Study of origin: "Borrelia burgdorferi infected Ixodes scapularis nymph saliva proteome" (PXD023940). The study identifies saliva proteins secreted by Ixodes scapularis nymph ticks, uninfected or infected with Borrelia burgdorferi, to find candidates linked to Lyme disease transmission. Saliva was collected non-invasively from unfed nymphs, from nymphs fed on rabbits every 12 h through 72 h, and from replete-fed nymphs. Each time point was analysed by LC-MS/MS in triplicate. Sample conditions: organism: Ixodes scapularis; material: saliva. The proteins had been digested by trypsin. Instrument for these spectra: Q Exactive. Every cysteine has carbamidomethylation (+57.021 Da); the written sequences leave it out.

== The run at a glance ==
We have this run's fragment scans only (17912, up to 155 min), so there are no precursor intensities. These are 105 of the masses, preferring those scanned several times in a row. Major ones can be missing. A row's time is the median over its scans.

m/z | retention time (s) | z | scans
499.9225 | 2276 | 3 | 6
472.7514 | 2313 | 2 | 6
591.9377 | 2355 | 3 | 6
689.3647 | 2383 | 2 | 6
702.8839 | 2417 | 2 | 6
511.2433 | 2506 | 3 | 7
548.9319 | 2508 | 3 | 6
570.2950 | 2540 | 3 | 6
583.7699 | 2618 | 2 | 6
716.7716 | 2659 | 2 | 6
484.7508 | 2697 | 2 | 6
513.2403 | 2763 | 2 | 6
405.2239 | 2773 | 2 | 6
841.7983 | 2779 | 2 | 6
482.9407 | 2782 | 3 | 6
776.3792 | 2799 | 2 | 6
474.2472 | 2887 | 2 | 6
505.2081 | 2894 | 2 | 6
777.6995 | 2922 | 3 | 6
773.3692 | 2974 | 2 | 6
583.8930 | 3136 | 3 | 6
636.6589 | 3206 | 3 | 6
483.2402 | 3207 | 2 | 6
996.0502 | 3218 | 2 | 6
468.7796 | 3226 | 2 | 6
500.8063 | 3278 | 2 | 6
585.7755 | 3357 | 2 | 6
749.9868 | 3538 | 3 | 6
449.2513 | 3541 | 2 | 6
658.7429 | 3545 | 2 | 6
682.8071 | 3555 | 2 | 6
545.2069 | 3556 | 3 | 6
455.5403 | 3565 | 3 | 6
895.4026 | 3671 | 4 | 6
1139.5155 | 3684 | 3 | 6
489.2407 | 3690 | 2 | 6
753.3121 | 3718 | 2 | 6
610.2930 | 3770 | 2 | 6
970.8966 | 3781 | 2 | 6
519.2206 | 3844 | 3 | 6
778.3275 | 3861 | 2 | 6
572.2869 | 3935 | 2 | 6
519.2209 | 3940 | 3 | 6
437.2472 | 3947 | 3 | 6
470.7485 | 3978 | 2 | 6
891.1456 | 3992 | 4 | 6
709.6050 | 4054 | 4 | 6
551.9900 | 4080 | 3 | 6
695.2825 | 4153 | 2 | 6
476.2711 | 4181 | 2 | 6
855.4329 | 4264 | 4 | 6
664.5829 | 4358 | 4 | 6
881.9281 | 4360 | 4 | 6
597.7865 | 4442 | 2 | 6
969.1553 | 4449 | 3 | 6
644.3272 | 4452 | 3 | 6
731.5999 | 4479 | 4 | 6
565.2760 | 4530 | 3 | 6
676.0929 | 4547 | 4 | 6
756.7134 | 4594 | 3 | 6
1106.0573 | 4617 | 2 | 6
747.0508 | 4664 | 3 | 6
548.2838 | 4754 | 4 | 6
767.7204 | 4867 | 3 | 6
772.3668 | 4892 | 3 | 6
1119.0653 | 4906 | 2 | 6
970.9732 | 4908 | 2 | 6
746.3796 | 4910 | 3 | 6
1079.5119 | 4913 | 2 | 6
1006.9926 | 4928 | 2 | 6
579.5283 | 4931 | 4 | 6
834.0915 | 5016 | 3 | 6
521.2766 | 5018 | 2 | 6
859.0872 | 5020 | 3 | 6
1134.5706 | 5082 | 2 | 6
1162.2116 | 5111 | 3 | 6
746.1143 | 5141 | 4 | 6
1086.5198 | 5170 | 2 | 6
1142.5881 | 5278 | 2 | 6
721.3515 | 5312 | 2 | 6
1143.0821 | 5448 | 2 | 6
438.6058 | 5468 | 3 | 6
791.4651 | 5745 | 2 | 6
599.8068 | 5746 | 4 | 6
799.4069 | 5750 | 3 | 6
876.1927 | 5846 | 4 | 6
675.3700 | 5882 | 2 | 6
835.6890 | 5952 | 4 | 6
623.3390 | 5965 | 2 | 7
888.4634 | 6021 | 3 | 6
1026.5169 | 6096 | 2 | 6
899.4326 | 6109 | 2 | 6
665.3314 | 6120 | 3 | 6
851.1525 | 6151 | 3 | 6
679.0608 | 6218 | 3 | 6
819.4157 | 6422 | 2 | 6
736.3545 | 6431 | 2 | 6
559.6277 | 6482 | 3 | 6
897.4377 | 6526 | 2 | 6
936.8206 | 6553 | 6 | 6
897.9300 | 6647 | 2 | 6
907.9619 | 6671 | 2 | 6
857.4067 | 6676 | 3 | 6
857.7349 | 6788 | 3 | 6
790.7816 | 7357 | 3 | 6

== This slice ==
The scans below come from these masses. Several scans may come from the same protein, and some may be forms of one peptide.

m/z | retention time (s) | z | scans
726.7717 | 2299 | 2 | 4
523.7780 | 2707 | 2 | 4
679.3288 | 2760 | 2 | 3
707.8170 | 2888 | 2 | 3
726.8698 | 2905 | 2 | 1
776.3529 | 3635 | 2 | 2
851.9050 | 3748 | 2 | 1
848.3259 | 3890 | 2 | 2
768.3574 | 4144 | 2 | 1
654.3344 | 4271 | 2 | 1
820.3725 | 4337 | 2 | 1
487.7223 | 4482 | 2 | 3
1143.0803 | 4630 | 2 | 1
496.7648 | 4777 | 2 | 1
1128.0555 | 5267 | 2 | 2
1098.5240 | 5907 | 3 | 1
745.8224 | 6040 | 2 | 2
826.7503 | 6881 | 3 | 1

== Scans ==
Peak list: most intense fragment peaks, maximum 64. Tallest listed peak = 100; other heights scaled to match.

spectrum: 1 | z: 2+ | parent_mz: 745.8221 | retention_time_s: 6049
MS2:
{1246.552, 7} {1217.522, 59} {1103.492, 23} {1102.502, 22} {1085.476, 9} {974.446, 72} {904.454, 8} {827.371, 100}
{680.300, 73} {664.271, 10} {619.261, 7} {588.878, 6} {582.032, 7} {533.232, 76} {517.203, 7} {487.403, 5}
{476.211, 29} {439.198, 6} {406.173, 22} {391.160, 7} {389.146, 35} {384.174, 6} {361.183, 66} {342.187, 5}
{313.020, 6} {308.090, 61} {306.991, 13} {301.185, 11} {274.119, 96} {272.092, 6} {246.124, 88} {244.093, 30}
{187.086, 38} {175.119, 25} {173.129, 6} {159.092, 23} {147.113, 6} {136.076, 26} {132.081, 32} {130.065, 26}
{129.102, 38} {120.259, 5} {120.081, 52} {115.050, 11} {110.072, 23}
Peaks accounted for:
* 175.119 = y1
* 361.183 = y3
* 476.211 = y4
* 533.232 = y5
* 680.300 = y6
* 827.371 = y7
* 974.446 = y8
* 1102.502 = y9
* 1217.522 = y10
* 274.119 = b2
* 389.146 = b3
* 517.203 = b4
* 664.271 = b5
* 1085.476 = y9-NH3
* 246.124 = a2
* 244.093 = int(DQ)
* 391.160 = int(DQF)
* 120.081 = F immonium
* 159.092 = W immonium
Leading candidate: SWDQFFFGDGER (confident, 99%)

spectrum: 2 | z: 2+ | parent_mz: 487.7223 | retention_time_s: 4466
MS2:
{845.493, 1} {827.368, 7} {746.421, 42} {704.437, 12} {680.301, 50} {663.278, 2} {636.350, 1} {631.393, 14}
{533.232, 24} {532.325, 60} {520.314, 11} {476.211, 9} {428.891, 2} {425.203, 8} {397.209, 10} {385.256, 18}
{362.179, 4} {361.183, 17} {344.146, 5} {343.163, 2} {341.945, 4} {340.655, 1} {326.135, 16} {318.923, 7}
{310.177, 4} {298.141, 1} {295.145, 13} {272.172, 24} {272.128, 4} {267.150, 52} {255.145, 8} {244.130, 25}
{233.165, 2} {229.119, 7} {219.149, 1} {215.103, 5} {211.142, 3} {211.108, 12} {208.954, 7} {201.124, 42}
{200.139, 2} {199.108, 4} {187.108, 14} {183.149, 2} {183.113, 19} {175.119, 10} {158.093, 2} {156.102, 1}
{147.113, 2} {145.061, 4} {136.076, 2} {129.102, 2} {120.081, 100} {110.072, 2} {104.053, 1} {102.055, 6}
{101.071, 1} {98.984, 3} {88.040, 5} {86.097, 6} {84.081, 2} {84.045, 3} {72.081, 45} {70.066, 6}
Compared with scan 1, this peptide measures about 516.20 Da lighter. Recurring here: scan 1's y1, y3, y4, y5, y6 and y7.
Peaks accounted for:
* 175.119 = y1
* 361.183 = y3
* 476.211 = y4
* 533.232 = y5
* 680.301 = y6
* 340.655 = y6++
* 827.368 = y7
* 295.145 = b2
* 158.093 = y1-NH3
* 663.278 = y6-NH3
* 267.150 = a2
* 84.045 = E-H2O immonium
* 88.040 = D immonium
* 102.055 = E immonium
* 120.081 = F immonium
Leading candidate: FFFGDGER (confident, 99%)

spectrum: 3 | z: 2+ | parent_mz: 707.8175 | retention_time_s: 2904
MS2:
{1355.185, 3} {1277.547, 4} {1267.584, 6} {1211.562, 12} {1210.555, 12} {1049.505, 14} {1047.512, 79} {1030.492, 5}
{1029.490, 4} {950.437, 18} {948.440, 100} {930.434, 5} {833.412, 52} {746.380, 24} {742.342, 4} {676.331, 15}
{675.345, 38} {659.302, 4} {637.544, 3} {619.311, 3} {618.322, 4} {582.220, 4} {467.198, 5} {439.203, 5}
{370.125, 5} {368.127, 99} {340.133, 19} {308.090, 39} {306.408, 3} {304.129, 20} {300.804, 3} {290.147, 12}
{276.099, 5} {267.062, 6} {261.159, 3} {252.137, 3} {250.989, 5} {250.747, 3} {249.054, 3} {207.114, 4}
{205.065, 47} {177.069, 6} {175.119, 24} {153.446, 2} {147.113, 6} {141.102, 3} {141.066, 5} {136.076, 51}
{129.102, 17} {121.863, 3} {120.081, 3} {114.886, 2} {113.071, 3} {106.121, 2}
Peaks accounted for:
* 175.119 = y1
* 290.147 = y2
* 618.322 = y5
* 675.345 = y6
* 746.380 = y7
* 833.412 = y8
* 948.440 = y9
* 1047.512 = y10
* 1267.584 = y12
* 205.065 = b2
* 368.127 = b3
* 467.198 = b4
* 582.220 = b5
* 930.434 = y9-H2O
* 1029.490 = y10-H2O
* 1030.492 = y10-NH3
* 141.066 = b2-CH4SO
* 304.129 = b3-CH4SO
* 177.069 = a2
* 340.133 = a3
* 439.203 = a4
* 136.076 = Y immonium
Leading candidate: M(+15.99)GYVDSAGTNIDR (confident, 99%)

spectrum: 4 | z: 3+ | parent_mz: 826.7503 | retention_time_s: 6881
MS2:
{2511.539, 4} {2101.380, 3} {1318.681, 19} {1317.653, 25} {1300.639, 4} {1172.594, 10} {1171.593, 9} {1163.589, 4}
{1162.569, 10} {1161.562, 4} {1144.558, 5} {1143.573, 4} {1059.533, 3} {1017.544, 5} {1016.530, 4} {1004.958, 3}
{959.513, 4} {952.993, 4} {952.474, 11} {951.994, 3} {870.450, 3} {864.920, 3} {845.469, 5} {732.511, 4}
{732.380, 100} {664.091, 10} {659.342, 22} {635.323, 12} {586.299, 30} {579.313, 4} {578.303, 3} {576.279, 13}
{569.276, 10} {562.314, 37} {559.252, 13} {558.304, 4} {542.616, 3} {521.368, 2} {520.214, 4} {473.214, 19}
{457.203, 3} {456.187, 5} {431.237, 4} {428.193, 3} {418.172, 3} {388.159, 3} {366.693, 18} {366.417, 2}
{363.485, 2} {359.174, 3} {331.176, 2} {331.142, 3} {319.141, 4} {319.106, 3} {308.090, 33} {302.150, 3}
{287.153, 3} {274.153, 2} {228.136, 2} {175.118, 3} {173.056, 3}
Peaks accounted for:
* 175.118 = y1
* 431.237 = y5
* 578.303 = y6
* 635.323 = y7
* 732.380 = y8
* 366.693 = y8++
* 845.469 = y9
* 959.513 = y10
* 1016.530 = y11
* 1163.589 = y12
* 1317.653 = y14
* 659.342 = y14++
* 951.994 = y20++
* 576.279 = b6
* 1161.562 = b12
* 1300.639 = y14-NH3
* 331.142 = b4-H2O
* 559.252 = b6-NH3
* 1143.573 = b12-H2O
* 1144.558 = b12-NH3
* 228.136 = int(NL)
* 302.150 = int(PGF)
* 319.141 = int(FGN)
* 359.174 = int(PGFG)
* 473.214 = int(PGFGN)
* 586.299 = int(PGFGNL)
Leading candidate: SGFGNLPGFGNLPGFGNLPGFGGAAR (fairly confident, 90%)

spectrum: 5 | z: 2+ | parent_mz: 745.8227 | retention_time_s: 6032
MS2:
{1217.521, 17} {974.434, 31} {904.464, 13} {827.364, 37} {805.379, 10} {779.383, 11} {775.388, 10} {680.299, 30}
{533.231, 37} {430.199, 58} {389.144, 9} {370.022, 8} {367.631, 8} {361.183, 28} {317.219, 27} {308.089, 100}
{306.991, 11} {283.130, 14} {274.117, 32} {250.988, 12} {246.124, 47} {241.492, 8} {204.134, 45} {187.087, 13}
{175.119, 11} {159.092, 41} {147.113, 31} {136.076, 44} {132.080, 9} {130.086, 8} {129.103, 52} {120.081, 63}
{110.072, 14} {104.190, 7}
Same precursor as scan 1 and at about the same time. The peaks in common include that scan's b3, y1, y3, y5, y6, y7, y8 and y10.
Peaks accounted for:
* 175.119 = y1
* 361.183 = y3
* 533.231 = y5
* 680.299 = y6
* 827.364 = y7
* 974.434 = y8
* 1217.521 = y10
* 274.117 = b2
* 389.144 = b3
* 246.124 = a2
* 120.081 = F immonium
* 159.092 = W immonium
Leading candidate: SWDQFFFGDGER (confident, 99%)

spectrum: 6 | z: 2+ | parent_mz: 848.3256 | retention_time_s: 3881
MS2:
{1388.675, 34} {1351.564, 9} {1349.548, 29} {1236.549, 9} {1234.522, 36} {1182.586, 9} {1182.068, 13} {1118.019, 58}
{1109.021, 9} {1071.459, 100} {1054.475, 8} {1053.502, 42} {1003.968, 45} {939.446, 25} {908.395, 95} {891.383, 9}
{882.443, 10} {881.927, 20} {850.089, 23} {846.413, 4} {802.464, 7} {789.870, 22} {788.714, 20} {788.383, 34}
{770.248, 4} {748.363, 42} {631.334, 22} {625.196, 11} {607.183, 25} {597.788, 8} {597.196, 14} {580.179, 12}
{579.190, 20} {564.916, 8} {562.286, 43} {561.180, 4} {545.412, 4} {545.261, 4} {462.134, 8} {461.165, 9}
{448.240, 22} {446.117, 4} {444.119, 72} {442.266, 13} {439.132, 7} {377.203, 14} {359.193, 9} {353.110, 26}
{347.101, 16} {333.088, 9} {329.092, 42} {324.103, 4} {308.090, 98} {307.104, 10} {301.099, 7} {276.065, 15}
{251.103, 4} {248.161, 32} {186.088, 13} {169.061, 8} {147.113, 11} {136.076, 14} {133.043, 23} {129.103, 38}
Peaks accounted for:
* 147.113 = y1
* 248.161 = y2
* 377.203 = y3
* 448.240 = y4
* 562.286 = y5
* 748.363 = y6
* 908.395 = y7
* 1071.459 = y8
* 1234.522 = y9
* 1349.548 = y10
* 347.101 = b3
* 462.134 = b4
* 625.196 = b5
* 129.103 = y1-H2O
* 359.193 = y3-H2O
* 545.261 = y5-NH3
* 169.061 = b2-H2O
* 329.092 = b3-H2O
* 444.119 = b4-H2O
* 607.183 = b5-H2O
* 770.248 = b6-H2O
* 597.196 = a5
* 186.088 = int(NA)
* 276.065 = int(CD)
* 324.103 = int(YC)
* 333.088 = int(GCD)
* 439.132 = int(CDY)
* 133.043 = C(cam) immonium
* 136.076 = Y immonium
Leading candidate: EGCDYYCWNAETK (confident, 99%)

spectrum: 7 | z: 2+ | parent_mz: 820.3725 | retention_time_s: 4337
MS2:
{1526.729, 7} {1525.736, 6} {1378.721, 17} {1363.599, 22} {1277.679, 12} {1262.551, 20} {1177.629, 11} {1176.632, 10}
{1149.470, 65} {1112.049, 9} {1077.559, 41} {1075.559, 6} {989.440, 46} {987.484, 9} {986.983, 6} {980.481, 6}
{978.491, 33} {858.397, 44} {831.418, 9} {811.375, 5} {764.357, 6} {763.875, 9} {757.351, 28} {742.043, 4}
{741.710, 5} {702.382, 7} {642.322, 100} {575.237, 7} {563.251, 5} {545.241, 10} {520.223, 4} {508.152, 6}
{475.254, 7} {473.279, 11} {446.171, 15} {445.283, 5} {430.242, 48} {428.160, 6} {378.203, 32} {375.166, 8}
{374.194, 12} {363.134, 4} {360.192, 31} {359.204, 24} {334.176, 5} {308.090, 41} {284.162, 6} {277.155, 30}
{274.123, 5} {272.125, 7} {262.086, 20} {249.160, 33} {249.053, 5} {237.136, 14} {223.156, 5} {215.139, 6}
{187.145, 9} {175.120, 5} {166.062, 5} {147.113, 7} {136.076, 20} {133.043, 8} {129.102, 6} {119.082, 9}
Peaks accounted for:
* 175.120 = y1
* 359.204 = y3
* 430.242 = y4
* 642.322 = y6
* 757.351 = y7
* 858.397 = y8
* 989.440 = y9
* 1149.470 = y10
* 575.237 = y10++
* 1262.551 = y11
* 1363.599 = y12
* 277.155 = b2
* 378.203 = b3
* 360.192 = b3-H2O
* 473.279 = b4-H2O
* 249.160 = a2
* 811.375 = precursor-H2O++
* 187.145 = int(TL-CO)
* 215.139 = int(TL)
* 274.123 = int(LC)
* 508.152 = int(CMTD)
* 133.043 = C(cam) immonium
* 136.076 = Y immonium
Leading candidate: LYTLCMTDPDAPSR (fairly confident, 90%)

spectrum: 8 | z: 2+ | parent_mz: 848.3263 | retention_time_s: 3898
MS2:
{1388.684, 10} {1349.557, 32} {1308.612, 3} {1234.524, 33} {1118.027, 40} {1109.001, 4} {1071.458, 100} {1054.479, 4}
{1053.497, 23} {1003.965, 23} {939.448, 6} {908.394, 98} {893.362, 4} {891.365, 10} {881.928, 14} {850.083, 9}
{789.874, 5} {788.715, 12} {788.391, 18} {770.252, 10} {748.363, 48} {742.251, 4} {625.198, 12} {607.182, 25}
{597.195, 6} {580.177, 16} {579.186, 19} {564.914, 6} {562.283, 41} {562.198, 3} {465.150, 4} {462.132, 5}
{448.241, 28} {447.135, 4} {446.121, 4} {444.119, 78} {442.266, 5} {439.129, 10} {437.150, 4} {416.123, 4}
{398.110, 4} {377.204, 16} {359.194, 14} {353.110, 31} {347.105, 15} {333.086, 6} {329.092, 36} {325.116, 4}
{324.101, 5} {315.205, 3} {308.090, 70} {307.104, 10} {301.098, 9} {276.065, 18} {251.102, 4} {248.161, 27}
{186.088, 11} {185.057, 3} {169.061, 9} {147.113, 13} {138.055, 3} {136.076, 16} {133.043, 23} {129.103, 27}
The same precursor as scan 6 and at about the same time. Recurring here: scan 6's y3, y4, y5, y6, y7, y8, y9 and y10.
Peaks accounted for:
* 147.113 = y1
* 248.161 = y2
* 377.204 = y3
* 448.241 = y4
* 562.283 = y5
* 748.363 = y6
* 908.394 = y7
* 1071.458 = y8
* 1234.524 = y9
* 1349.557 = y10
* 347.105 = b3
* 462.132 = b4
* 625.198 = b5
* 129.103 = y1-H2O
* 359.194 = y3-H2O
* 891.365 = y7-NH3
* 169.061 = b2-H2O
* 329.092 = b3-H2O
* 444.119 = b4-H2O
* 607.182 = b5-H2O
* 770.252 = b6-H2O
* 597.195 = a5
* 186.088 = int(NA)
* 276.065 = int(CD)
* 324.101 = int(YC)
* 333.086 = int(GCD)
* 439.129 = int(CDY)
* 133.043 = C(cam) immonium
* 136.076 = Y immonium
Leading candidate: EGCDYYCWNAETK (confident, 99%)

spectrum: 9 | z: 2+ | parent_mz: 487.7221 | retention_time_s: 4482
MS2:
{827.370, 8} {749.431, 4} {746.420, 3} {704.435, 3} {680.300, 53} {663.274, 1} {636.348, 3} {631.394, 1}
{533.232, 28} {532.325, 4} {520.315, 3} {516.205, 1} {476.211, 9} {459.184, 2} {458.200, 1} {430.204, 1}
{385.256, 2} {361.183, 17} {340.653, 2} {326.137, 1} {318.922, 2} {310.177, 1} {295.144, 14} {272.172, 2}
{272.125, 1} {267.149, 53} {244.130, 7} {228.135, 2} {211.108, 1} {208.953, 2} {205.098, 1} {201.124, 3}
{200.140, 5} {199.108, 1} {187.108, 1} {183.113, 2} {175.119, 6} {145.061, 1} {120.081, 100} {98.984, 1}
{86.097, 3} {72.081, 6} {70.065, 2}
The same precursor as scan 2 and at about the same time. Recurring here: that scan's b2, y1, y3, y4, y5, y6, y6++ and y7.
Peaks accounted for:
* 175.119 = y1
* 361.183 = y3
* 476.211 = y4
* 533.232 = y5
* 680.300 = y6
* 340.653 = y6++
* 827.370 = y7
* 295.144 = b2
* 458.200 = y4-H2O
* 459.184 = y4-NH3
* 516.205 = y5-NH3
* 663.274 = y6-NH3
* 267.149 = a2
* 205.098 = int(FG)
* 120.081 = F immonium
Leading candidate: FFFGDGER (confident, 99%)

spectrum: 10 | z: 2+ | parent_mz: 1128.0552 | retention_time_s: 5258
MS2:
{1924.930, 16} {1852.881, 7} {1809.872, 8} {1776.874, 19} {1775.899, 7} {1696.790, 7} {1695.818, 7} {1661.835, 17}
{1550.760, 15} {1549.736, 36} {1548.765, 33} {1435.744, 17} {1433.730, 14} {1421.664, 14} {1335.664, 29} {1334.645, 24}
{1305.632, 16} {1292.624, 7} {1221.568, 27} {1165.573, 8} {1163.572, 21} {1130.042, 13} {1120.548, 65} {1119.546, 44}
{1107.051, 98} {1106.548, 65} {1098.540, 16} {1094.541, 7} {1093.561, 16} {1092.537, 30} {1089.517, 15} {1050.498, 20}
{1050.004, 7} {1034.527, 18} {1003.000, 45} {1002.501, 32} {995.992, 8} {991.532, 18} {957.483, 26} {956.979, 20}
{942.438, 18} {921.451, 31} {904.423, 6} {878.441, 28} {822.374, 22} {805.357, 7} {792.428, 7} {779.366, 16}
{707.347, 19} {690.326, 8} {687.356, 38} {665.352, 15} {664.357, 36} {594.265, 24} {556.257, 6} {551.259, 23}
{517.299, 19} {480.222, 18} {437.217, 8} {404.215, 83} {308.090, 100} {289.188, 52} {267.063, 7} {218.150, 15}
Peaks accounted for: none made
Leading candidate: no confident match

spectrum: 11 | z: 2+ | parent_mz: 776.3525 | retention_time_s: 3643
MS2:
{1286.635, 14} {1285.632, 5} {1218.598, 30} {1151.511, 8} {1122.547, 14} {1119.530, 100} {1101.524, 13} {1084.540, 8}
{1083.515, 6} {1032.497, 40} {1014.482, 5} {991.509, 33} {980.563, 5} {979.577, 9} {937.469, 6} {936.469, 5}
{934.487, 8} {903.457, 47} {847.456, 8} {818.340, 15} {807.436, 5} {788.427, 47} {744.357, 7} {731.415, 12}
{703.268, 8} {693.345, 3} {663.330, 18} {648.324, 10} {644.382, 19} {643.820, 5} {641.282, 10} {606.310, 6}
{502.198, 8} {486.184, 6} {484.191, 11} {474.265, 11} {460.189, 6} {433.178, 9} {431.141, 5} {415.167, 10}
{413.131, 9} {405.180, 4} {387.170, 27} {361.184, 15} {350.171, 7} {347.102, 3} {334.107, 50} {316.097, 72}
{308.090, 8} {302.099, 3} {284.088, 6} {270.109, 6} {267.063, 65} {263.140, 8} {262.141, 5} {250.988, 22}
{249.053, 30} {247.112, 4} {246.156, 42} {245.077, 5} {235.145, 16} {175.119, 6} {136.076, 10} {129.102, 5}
Peaks accounted for:
* 175.119 = y1
* 246.156 = y2
* 361.184 = y3
* 474.265 = y4
* 788.427 = y8
* 903.457 = y9
* 1032.497 = y10
* 1119.530 = y11
* 1218.598 = y12
* 334.107 = b3
* 433.178 = b4
* 1014.482 = y10-H2O
* 1101.524 = y11-H2O
* 270.109 = b3-CH4SO
* 316.097 = b3-H2O
* 415.167 = b4-H2O
* 502.198 = b5-H2O
* 405.180 = a4
* 744.357 = precursor-CH4SO++
* 245.077 = int(ED)
* 247.112 = int(M(+15.99)V)
* 284.088 = int(EDG-H2O)
* 302.099 = int(EDG)
Leading candidate: EGM(+15.99)VSEDGSGLLDAR (confident, 99%)

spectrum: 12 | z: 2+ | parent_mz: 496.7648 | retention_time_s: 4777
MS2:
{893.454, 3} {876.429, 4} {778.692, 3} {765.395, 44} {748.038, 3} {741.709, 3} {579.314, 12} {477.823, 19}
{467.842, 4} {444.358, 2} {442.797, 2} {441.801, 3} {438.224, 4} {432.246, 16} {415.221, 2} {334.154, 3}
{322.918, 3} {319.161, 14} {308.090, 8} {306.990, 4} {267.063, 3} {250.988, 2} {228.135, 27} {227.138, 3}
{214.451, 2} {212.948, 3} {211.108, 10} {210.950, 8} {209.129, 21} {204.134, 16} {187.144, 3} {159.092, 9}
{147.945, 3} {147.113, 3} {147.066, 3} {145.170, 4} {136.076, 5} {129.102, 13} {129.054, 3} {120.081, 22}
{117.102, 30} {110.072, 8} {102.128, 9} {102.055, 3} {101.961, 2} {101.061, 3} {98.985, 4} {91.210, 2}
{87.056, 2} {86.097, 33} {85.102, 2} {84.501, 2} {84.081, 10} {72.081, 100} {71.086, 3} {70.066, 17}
Peaks accounted for:
* 147.113 = y1
* 204.134 = y2
* 319.161 = y3
* 432.246 = y4
* 579.314 = y5
* 765.395 = y6
* 893.454 = y7
* 228.135 = b2
* 129.102 = y1-H2O
* 415.221 = y4-NH3
* 876.429 = y7-NH3
* 438.224 = y7-H2O++
* 211.108 = b2-NH3
* 334.154 = int(WF)
* 72.081 = V immonium
* 84.081 = K-NH3 immonium
* 86.097 = L/I immonium
* 120.081 = F immonium
* 159.092 = W immonium
Leading candidate: VQWFLDGK (confident, 99%)

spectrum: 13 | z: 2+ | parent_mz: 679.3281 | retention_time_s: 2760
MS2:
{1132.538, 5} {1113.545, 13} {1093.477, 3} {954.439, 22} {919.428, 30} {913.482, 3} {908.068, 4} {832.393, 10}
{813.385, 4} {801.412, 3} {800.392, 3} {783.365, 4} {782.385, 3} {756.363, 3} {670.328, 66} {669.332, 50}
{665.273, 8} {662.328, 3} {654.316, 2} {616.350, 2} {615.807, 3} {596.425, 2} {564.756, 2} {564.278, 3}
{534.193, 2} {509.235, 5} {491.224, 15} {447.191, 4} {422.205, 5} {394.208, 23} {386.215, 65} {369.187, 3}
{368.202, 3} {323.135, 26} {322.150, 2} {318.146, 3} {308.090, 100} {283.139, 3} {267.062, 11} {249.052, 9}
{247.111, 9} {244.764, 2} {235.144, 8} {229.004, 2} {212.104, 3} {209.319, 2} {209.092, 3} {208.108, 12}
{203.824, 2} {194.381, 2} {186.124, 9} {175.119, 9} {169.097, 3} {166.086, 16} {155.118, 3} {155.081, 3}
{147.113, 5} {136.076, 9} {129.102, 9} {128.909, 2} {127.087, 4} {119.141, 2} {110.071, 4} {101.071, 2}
Peaks accounted for:
* 175.119 = y1
* 386.215 = y3
* 669.332 = y6
* 832.393 = y7
* 919.428 = y8
* 1132.538 = y10
* 368.202 = y3-H2O
* 369.187 = y3-NH3
* 208.108 = b2-H2O
* 209.092 = b2-NH3
* 322.150 = b3-H2O
* 323.135 = b3-NH3
* 422.205 = b4-NH3
* 509.235 = b5-NH3
* 954.439 = b9-H2O
* 101.071 = a1
* 670.328 = precursor-H2O++
* 169.097 = int(PA)
* 212.104 = int(PN)
* 447.191 = int(YPAD)
* 136.076 = Y immonium
Leading candidate: QPNVSYPADPNR (confident, 99%)

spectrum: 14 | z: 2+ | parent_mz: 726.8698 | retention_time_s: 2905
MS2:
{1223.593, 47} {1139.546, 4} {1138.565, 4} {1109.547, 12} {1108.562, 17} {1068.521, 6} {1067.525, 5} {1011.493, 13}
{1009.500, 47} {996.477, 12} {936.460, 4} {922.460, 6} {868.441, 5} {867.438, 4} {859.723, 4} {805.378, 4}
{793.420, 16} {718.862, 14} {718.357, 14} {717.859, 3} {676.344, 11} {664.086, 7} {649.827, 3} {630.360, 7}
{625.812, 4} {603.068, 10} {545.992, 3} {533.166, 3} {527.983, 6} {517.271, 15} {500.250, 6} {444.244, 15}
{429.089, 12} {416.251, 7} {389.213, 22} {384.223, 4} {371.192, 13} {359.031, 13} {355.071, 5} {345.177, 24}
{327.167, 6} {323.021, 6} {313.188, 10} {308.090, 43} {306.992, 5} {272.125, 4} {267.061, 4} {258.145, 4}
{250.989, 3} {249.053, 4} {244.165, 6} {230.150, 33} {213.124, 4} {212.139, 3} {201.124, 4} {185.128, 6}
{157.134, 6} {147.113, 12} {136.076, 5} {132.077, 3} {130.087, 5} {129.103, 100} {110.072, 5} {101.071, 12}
Peaks accounted for:
* 147.113 = y1
* 389.213 = y3
* 517.271 = y4
* 630.360 = y5
* 793.420 = y6
* 922.460 = y7
* 1009.500 = y8
* 1108.562 = y9
* 1223.593 = y10
* 676.344 = y11++
* 230.150 = b2
* 345.177 = b3
* 444.244 = b4
* 936.460 = b8
* 129.103 = y1-H2O
* 130.087 = y1-NH3
* 258.145 = y2-NH3
* 500.250 = y4-NH3
* 212.139 = b2-H2O
* 213.124 = b2-NH3
* 327.167 = b3-H2O
* 805.378 = b7-H2O
* 416.251 = a4
* 717.859 = precursor-H2O++
* 718.357 = precursor-NH3++
* 101.071 = Q immonium
* 136.076 = Y immonium
* 718.862 = precursor-NH3++ M+1
Leading candidate: TKDVSEYLQNQK (confident, 99%)

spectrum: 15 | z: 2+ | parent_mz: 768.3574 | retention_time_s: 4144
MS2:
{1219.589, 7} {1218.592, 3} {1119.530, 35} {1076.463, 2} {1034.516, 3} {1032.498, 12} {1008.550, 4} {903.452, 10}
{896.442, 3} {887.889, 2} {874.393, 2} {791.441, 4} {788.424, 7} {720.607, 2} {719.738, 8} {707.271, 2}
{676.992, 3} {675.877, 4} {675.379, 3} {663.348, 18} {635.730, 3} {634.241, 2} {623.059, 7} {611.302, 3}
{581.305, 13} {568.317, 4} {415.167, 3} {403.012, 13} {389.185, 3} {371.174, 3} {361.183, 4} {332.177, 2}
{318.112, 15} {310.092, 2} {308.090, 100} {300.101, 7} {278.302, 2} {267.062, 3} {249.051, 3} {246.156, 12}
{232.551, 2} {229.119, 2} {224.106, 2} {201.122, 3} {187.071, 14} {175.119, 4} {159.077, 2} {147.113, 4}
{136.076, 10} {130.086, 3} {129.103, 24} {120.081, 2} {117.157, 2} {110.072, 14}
Relative to scan 11, this peptide measures about 15.99 Da lighter. Recurring here: scan 11's y1, y2, y3, y8, y9, y10, y11 and y12. Shifted by that mass: scan 11's b3 to 318.112.
Peaks accounted for:
* 175.119 = y1
* 246.156 = y2
* 361.183 = y3
* 788.424 = y8
* 903.452 = y9
* 1032.498 = y10
* 1119.530 = y11
* 1218.592 = y12
* 187.071 = b2
* 318.112 = b3
* 300.101 = b3-H2O
* 159.077 = a2
Leading candidate: EGMVSEDGSGLLDAR (confident, 99%)

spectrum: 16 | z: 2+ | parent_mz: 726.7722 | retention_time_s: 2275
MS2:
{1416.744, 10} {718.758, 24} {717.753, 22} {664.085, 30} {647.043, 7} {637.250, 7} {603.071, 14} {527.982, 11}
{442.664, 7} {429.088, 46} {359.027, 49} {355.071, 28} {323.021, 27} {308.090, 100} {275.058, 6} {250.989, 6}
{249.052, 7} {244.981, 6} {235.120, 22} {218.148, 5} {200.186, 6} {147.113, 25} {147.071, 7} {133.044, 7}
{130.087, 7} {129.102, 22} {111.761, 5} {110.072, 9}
Peaks accounted for: none made
Leading candidate: no confident match

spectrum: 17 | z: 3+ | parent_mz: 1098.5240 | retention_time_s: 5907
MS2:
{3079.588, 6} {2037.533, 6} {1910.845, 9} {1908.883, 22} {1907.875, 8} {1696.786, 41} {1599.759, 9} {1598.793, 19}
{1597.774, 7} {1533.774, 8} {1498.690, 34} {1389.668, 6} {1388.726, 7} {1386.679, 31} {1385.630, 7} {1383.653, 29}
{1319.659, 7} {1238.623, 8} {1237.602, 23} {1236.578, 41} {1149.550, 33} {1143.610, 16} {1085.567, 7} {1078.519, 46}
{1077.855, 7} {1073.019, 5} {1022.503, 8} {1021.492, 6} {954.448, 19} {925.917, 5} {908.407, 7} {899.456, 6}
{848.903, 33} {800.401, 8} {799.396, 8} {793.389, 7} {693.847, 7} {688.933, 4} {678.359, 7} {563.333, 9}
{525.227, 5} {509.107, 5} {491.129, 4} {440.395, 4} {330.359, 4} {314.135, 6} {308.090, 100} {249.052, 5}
Peaks accounted for:
* 563.333 = y5
* 678.359 = y6
* 793.389 = y7
* 908.407 = y8
* 1021.492 = y9
* 1078.519 = y10
* 1149.550 = y11
* 1236.578 = y12
* 1383.653 = y13
* 1498.690 = y14
* 1599.759 = y15
* 1696.786 = y16
* 848.903 = y16++
* 1907.875 = y18
* 954.448 = y18++
* 1085.567 = b10
* 1386.679 = b13
* 693.847 = b13++
* 1597.774 = b15
* 799.396 = b15++
* 1073.019 = b20++
* 314.135 = int(PTD)
Leading candidate: LKGPPPSFNFGPM(+15.99)PNPTDFSAGLDDDFLAGR (fairly confident, 90%)

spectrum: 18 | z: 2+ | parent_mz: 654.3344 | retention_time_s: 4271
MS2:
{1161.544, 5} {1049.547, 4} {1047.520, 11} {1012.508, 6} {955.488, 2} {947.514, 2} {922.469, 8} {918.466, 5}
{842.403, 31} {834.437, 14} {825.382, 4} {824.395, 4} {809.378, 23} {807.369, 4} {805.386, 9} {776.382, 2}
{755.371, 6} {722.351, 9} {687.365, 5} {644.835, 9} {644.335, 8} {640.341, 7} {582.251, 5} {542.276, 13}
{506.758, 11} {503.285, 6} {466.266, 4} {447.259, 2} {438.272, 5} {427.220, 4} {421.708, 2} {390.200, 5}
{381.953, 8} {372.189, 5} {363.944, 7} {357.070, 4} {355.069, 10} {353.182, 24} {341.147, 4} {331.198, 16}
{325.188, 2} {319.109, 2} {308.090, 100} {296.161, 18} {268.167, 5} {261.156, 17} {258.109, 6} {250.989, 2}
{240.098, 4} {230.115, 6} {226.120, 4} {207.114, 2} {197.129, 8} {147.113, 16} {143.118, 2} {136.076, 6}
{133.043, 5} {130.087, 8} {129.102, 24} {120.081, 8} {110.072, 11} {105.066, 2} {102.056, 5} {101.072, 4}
Peaks accounted for:
* 147.113 = y1
* 261.156 = y2
* 390.200 = y3
* 503.285 = y4
* 640.341 = y5
* 755.371 = y6
* 842.403 = y7
* 421.708 = y7++
* 955.488 = y8
* 1012.508 = y9
* 506.758 = y9++
* 542.276 = y10++
* 296.161 = b3
* 353.182 = b4
* 466.266 = b5
* 805.386 = b8
* 918.466 = b9
* 1047.520 = b10
* 1161.544 = b11
* 129.102 = y1-H2O
* 130.087 = y1-NH3
* 372.189 = y3-H2O
* 824.395 = y7-H2O
* 825.382 = y7-NH3
* 207.114 = b2-H2O
* 197.129 = a2
* 268.167 = a3
* 325.188 = a4
* 438.272 = a5
* 101.072 = Q immonium
* 102.056 = E immonium
* 110.072 = H immonium
Leading candidate: (-17.03)-QLAGLSDHLENK (confident, 99%)

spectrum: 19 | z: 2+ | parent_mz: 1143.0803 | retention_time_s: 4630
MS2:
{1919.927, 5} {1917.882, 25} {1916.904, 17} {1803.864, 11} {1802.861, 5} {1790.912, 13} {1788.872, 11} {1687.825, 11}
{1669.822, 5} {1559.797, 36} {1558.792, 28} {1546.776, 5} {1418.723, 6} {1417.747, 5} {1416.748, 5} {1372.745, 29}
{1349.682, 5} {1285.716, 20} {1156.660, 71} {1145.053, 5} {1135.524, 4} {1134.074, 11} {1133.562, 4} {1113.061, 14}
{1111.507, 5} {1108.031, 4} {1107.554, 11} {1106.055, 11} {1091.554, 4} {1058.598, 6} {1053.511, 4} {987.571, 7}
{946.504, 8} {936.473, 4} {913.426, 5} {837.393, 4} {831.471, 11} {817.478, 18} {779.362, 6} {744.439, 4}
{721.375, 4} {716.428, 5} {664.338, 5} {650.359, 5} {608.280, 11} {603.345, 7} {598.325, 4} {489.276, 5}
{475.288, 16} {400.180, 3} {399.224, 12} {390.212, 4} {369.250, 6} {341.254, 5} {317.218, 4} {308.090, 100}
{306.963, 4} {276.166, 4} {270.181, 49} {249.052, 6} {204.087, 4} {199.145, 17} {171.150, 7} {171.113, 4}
Peaks accounted for:
* 317.218 = y3
* 475.288 = y5
* 603.345 = y6
* 716.428 = y7
* 817.478 = y8
* 1156.660 = y11
* 1285.716 = y12
* 1372.745 = y13
* 1558.792 = y15
* 1687.825 = y16
* 1802.861 = y17
* 1916.904 = y18
* 199.145 = b2
* 270.181 = b3
* 369.250 = b4
* 598.325 = b6
* 913.426 = b9
* 1669.822 = y16-H2O
* 1111.507 = b11-H2O
* 171.150 = a2
* 341.254 = a4
* 1134.074 = precursor-H2O++
* 171.113 = int(VA)
* 400.180 = int(AVND)
* 1559.797 = y15 M+1
Leading candidate: VVAVNDEGESEPLETLQGTVAK (confident, 99%)

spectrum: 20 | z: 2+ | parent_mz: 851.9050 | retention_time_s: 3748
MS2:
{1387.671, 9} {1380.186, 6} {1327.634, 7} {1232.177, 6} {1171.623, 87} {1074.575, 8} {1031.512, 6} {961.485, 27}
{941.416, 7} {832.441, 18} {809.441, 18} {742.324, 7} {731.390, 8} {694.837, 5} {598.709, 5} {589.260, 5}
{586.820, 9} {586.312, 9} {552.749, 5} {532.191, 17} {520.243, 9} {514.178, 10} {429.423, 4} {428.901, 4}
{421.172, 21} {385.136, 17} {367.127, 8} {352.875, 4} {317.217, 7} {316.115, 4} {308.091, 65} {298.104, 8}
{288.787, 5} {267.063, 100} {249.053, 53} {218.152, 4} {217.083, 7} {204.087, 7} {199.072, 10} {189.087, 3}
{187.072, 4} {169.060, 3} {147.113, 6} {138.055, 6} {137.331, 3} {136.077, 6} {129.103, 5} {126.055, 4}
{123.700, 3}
Peaks accounted for:
* 147.113 = y1
* 218.152 = y2
* 317.217 = y3
* 731.390 = y7
* 832.441 = y8
* 961.485 = y9
* 1074.575 = y10
* 1171.623 = y11
* 586.312 = y11++
* 1387.671 = y13
* 187.072 = b2
* 316.115 = b3
* 532.191 = b5
* 742.324 = b7
* 129.103 = y1-H2O
* 169.060 = b2-H2O
* 298.104 = b3-H2O
* 385.136 = b4-H2O
* 514.178 = b5-H2O
Leading candidate: EGESEPLETGDEIVAK (confident, 99%)

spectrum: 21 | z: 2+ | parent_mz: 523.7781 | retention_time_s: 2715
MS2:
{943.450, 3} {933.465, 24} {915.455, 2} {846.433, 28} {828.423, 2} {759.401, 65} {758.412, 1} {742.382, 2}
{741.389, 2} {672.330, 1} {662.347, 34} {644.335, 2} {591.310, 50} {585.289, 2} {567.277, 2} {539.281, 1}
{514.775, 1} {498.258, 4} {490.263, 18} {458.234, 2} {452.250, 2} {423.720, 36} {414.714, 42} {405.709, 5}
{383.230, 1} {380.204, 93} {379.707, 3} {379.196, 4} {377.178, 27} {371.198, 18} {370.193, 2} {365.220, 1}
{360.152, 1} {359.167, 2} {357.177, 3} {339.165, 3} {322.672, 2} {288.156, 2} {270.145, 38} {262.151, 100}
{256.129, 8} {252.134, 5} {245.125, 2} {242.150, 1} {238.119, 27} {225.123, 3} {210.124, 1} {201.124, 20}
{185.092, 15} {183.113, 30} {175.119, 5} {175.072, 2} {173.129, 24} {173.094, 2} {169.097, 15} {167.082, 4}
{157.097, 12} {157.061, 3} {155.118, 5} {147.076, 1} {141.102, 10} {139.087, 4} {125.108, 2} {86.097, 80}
Peaks accounted for: none made
Leading candidate: no reliable match

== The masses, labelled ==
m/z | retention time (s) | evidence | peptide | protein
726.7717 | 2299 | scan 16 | unlabelled | -
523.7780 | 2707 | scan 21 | unlabelled | -
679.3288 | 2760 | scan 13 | QPNVSYPADPNR | Putative phosphatidylethanolamine-binding protein 1 (A0A4D5S1P6)
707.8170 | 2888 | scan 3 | M(+15.99)GYVDSAGTNIDR | Secreted salivary gland peptide, putative (B7P2T1)
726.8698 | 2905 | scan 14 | TKDVSEYLQNQK | Phospholipase B-like (B7QEB2)
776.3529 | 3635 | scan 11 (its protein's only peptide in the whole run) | EGM(+15.99)VSEDGSGLLDAR | GGY domain-containing protein, putative (B7PQ95) (rests on one peptide)
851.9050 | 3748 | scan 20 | EGESEPLETGDEIVAK | Putative receptor mediating netrin-dependent axon guidance (A0A4D5S2C4)
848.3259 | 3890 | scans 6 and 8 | EGCDYYCWNAETK | Salivary secreted protein (Q8MVG4) (or a close relative)
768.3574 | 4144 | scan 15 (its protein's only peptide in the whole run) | EGMVSEDGSGLLDAR | GGY domain-containing protein, putative (B7PQ95) (rests on one peptide)
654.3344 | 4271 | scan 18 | (-17.03)-QLAGLSDHLENK | Phospholipase B-like (B7QEB2)
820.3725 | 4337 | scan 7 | LYTLCMTDPDAPSR | Putative phosphatidylethanolamine-binding protein 1 (A0A4D5S1P6)
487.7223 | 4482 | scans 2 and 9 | FFFGDGER | Salivary secreted protein (Q8MVG4)
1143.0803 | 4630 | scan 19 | VVAVNDEGESEPLETLQGTVAK | Putative receptor mediating netrin-dependent axon guidance (A0A4D5S2C4)
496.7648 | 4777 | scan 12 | VQWFLDGK | Putative receptor mediating netrin-dependent axon guidance (A0A4D5S2C4)
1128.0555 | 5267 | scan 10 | unlabelled | -
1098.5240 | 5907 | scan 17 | LKGPPPSFNFGPM(+15.99)PNPTDFSAGLDDDFLAGR | Secreted salivary gland peptide, putative (B7P2T1)
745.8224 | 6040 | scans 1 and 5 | SWDQFFFGDGER | Salivary secreted protein (Q8MVG4)
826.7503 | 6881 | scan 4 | SGFGNLPGFGNLPGFGNLPGFGGAAR | Secreted salivary gland peptide, putative (B7P2T1)

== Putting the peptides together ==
- Scans 1, 2, 5, 6, 8 and 9: 3 peptides of Salivary secreted protein (Q8MVG4). These scans cover residues 37-61 of its 121 residues. 1 of the peptides could also come from a close relative.
- Scans 3, 4 and 17: 3 peptides of Secreted salivary gland peptide, putative (8023768, B7P2T1). These scans cover residues 58-70 and 90-146 of its 151 residues.
- Scans 7 and 13: 2 peptides of Putative phosphatidylethanolamine-binding protein 1 (A0A4D5S1P6). These scans cover residues 75-100 of its 211 residues.
- Scans 12, 19 and 20: 3 peptides of Putative receptor mediating netrin-dependent axon guidance (A0A4D5S2C4). These scans cover residues 1338-1345, 1961-1976 and 2252-2273 of its 2633 residues.
- Scans 14 and 18: 2 peptides of Phospholipase B-like (IscW_ISCW012107, B7QEB2). These scans cover residues 189-200 and 409-420 of its 594 residues.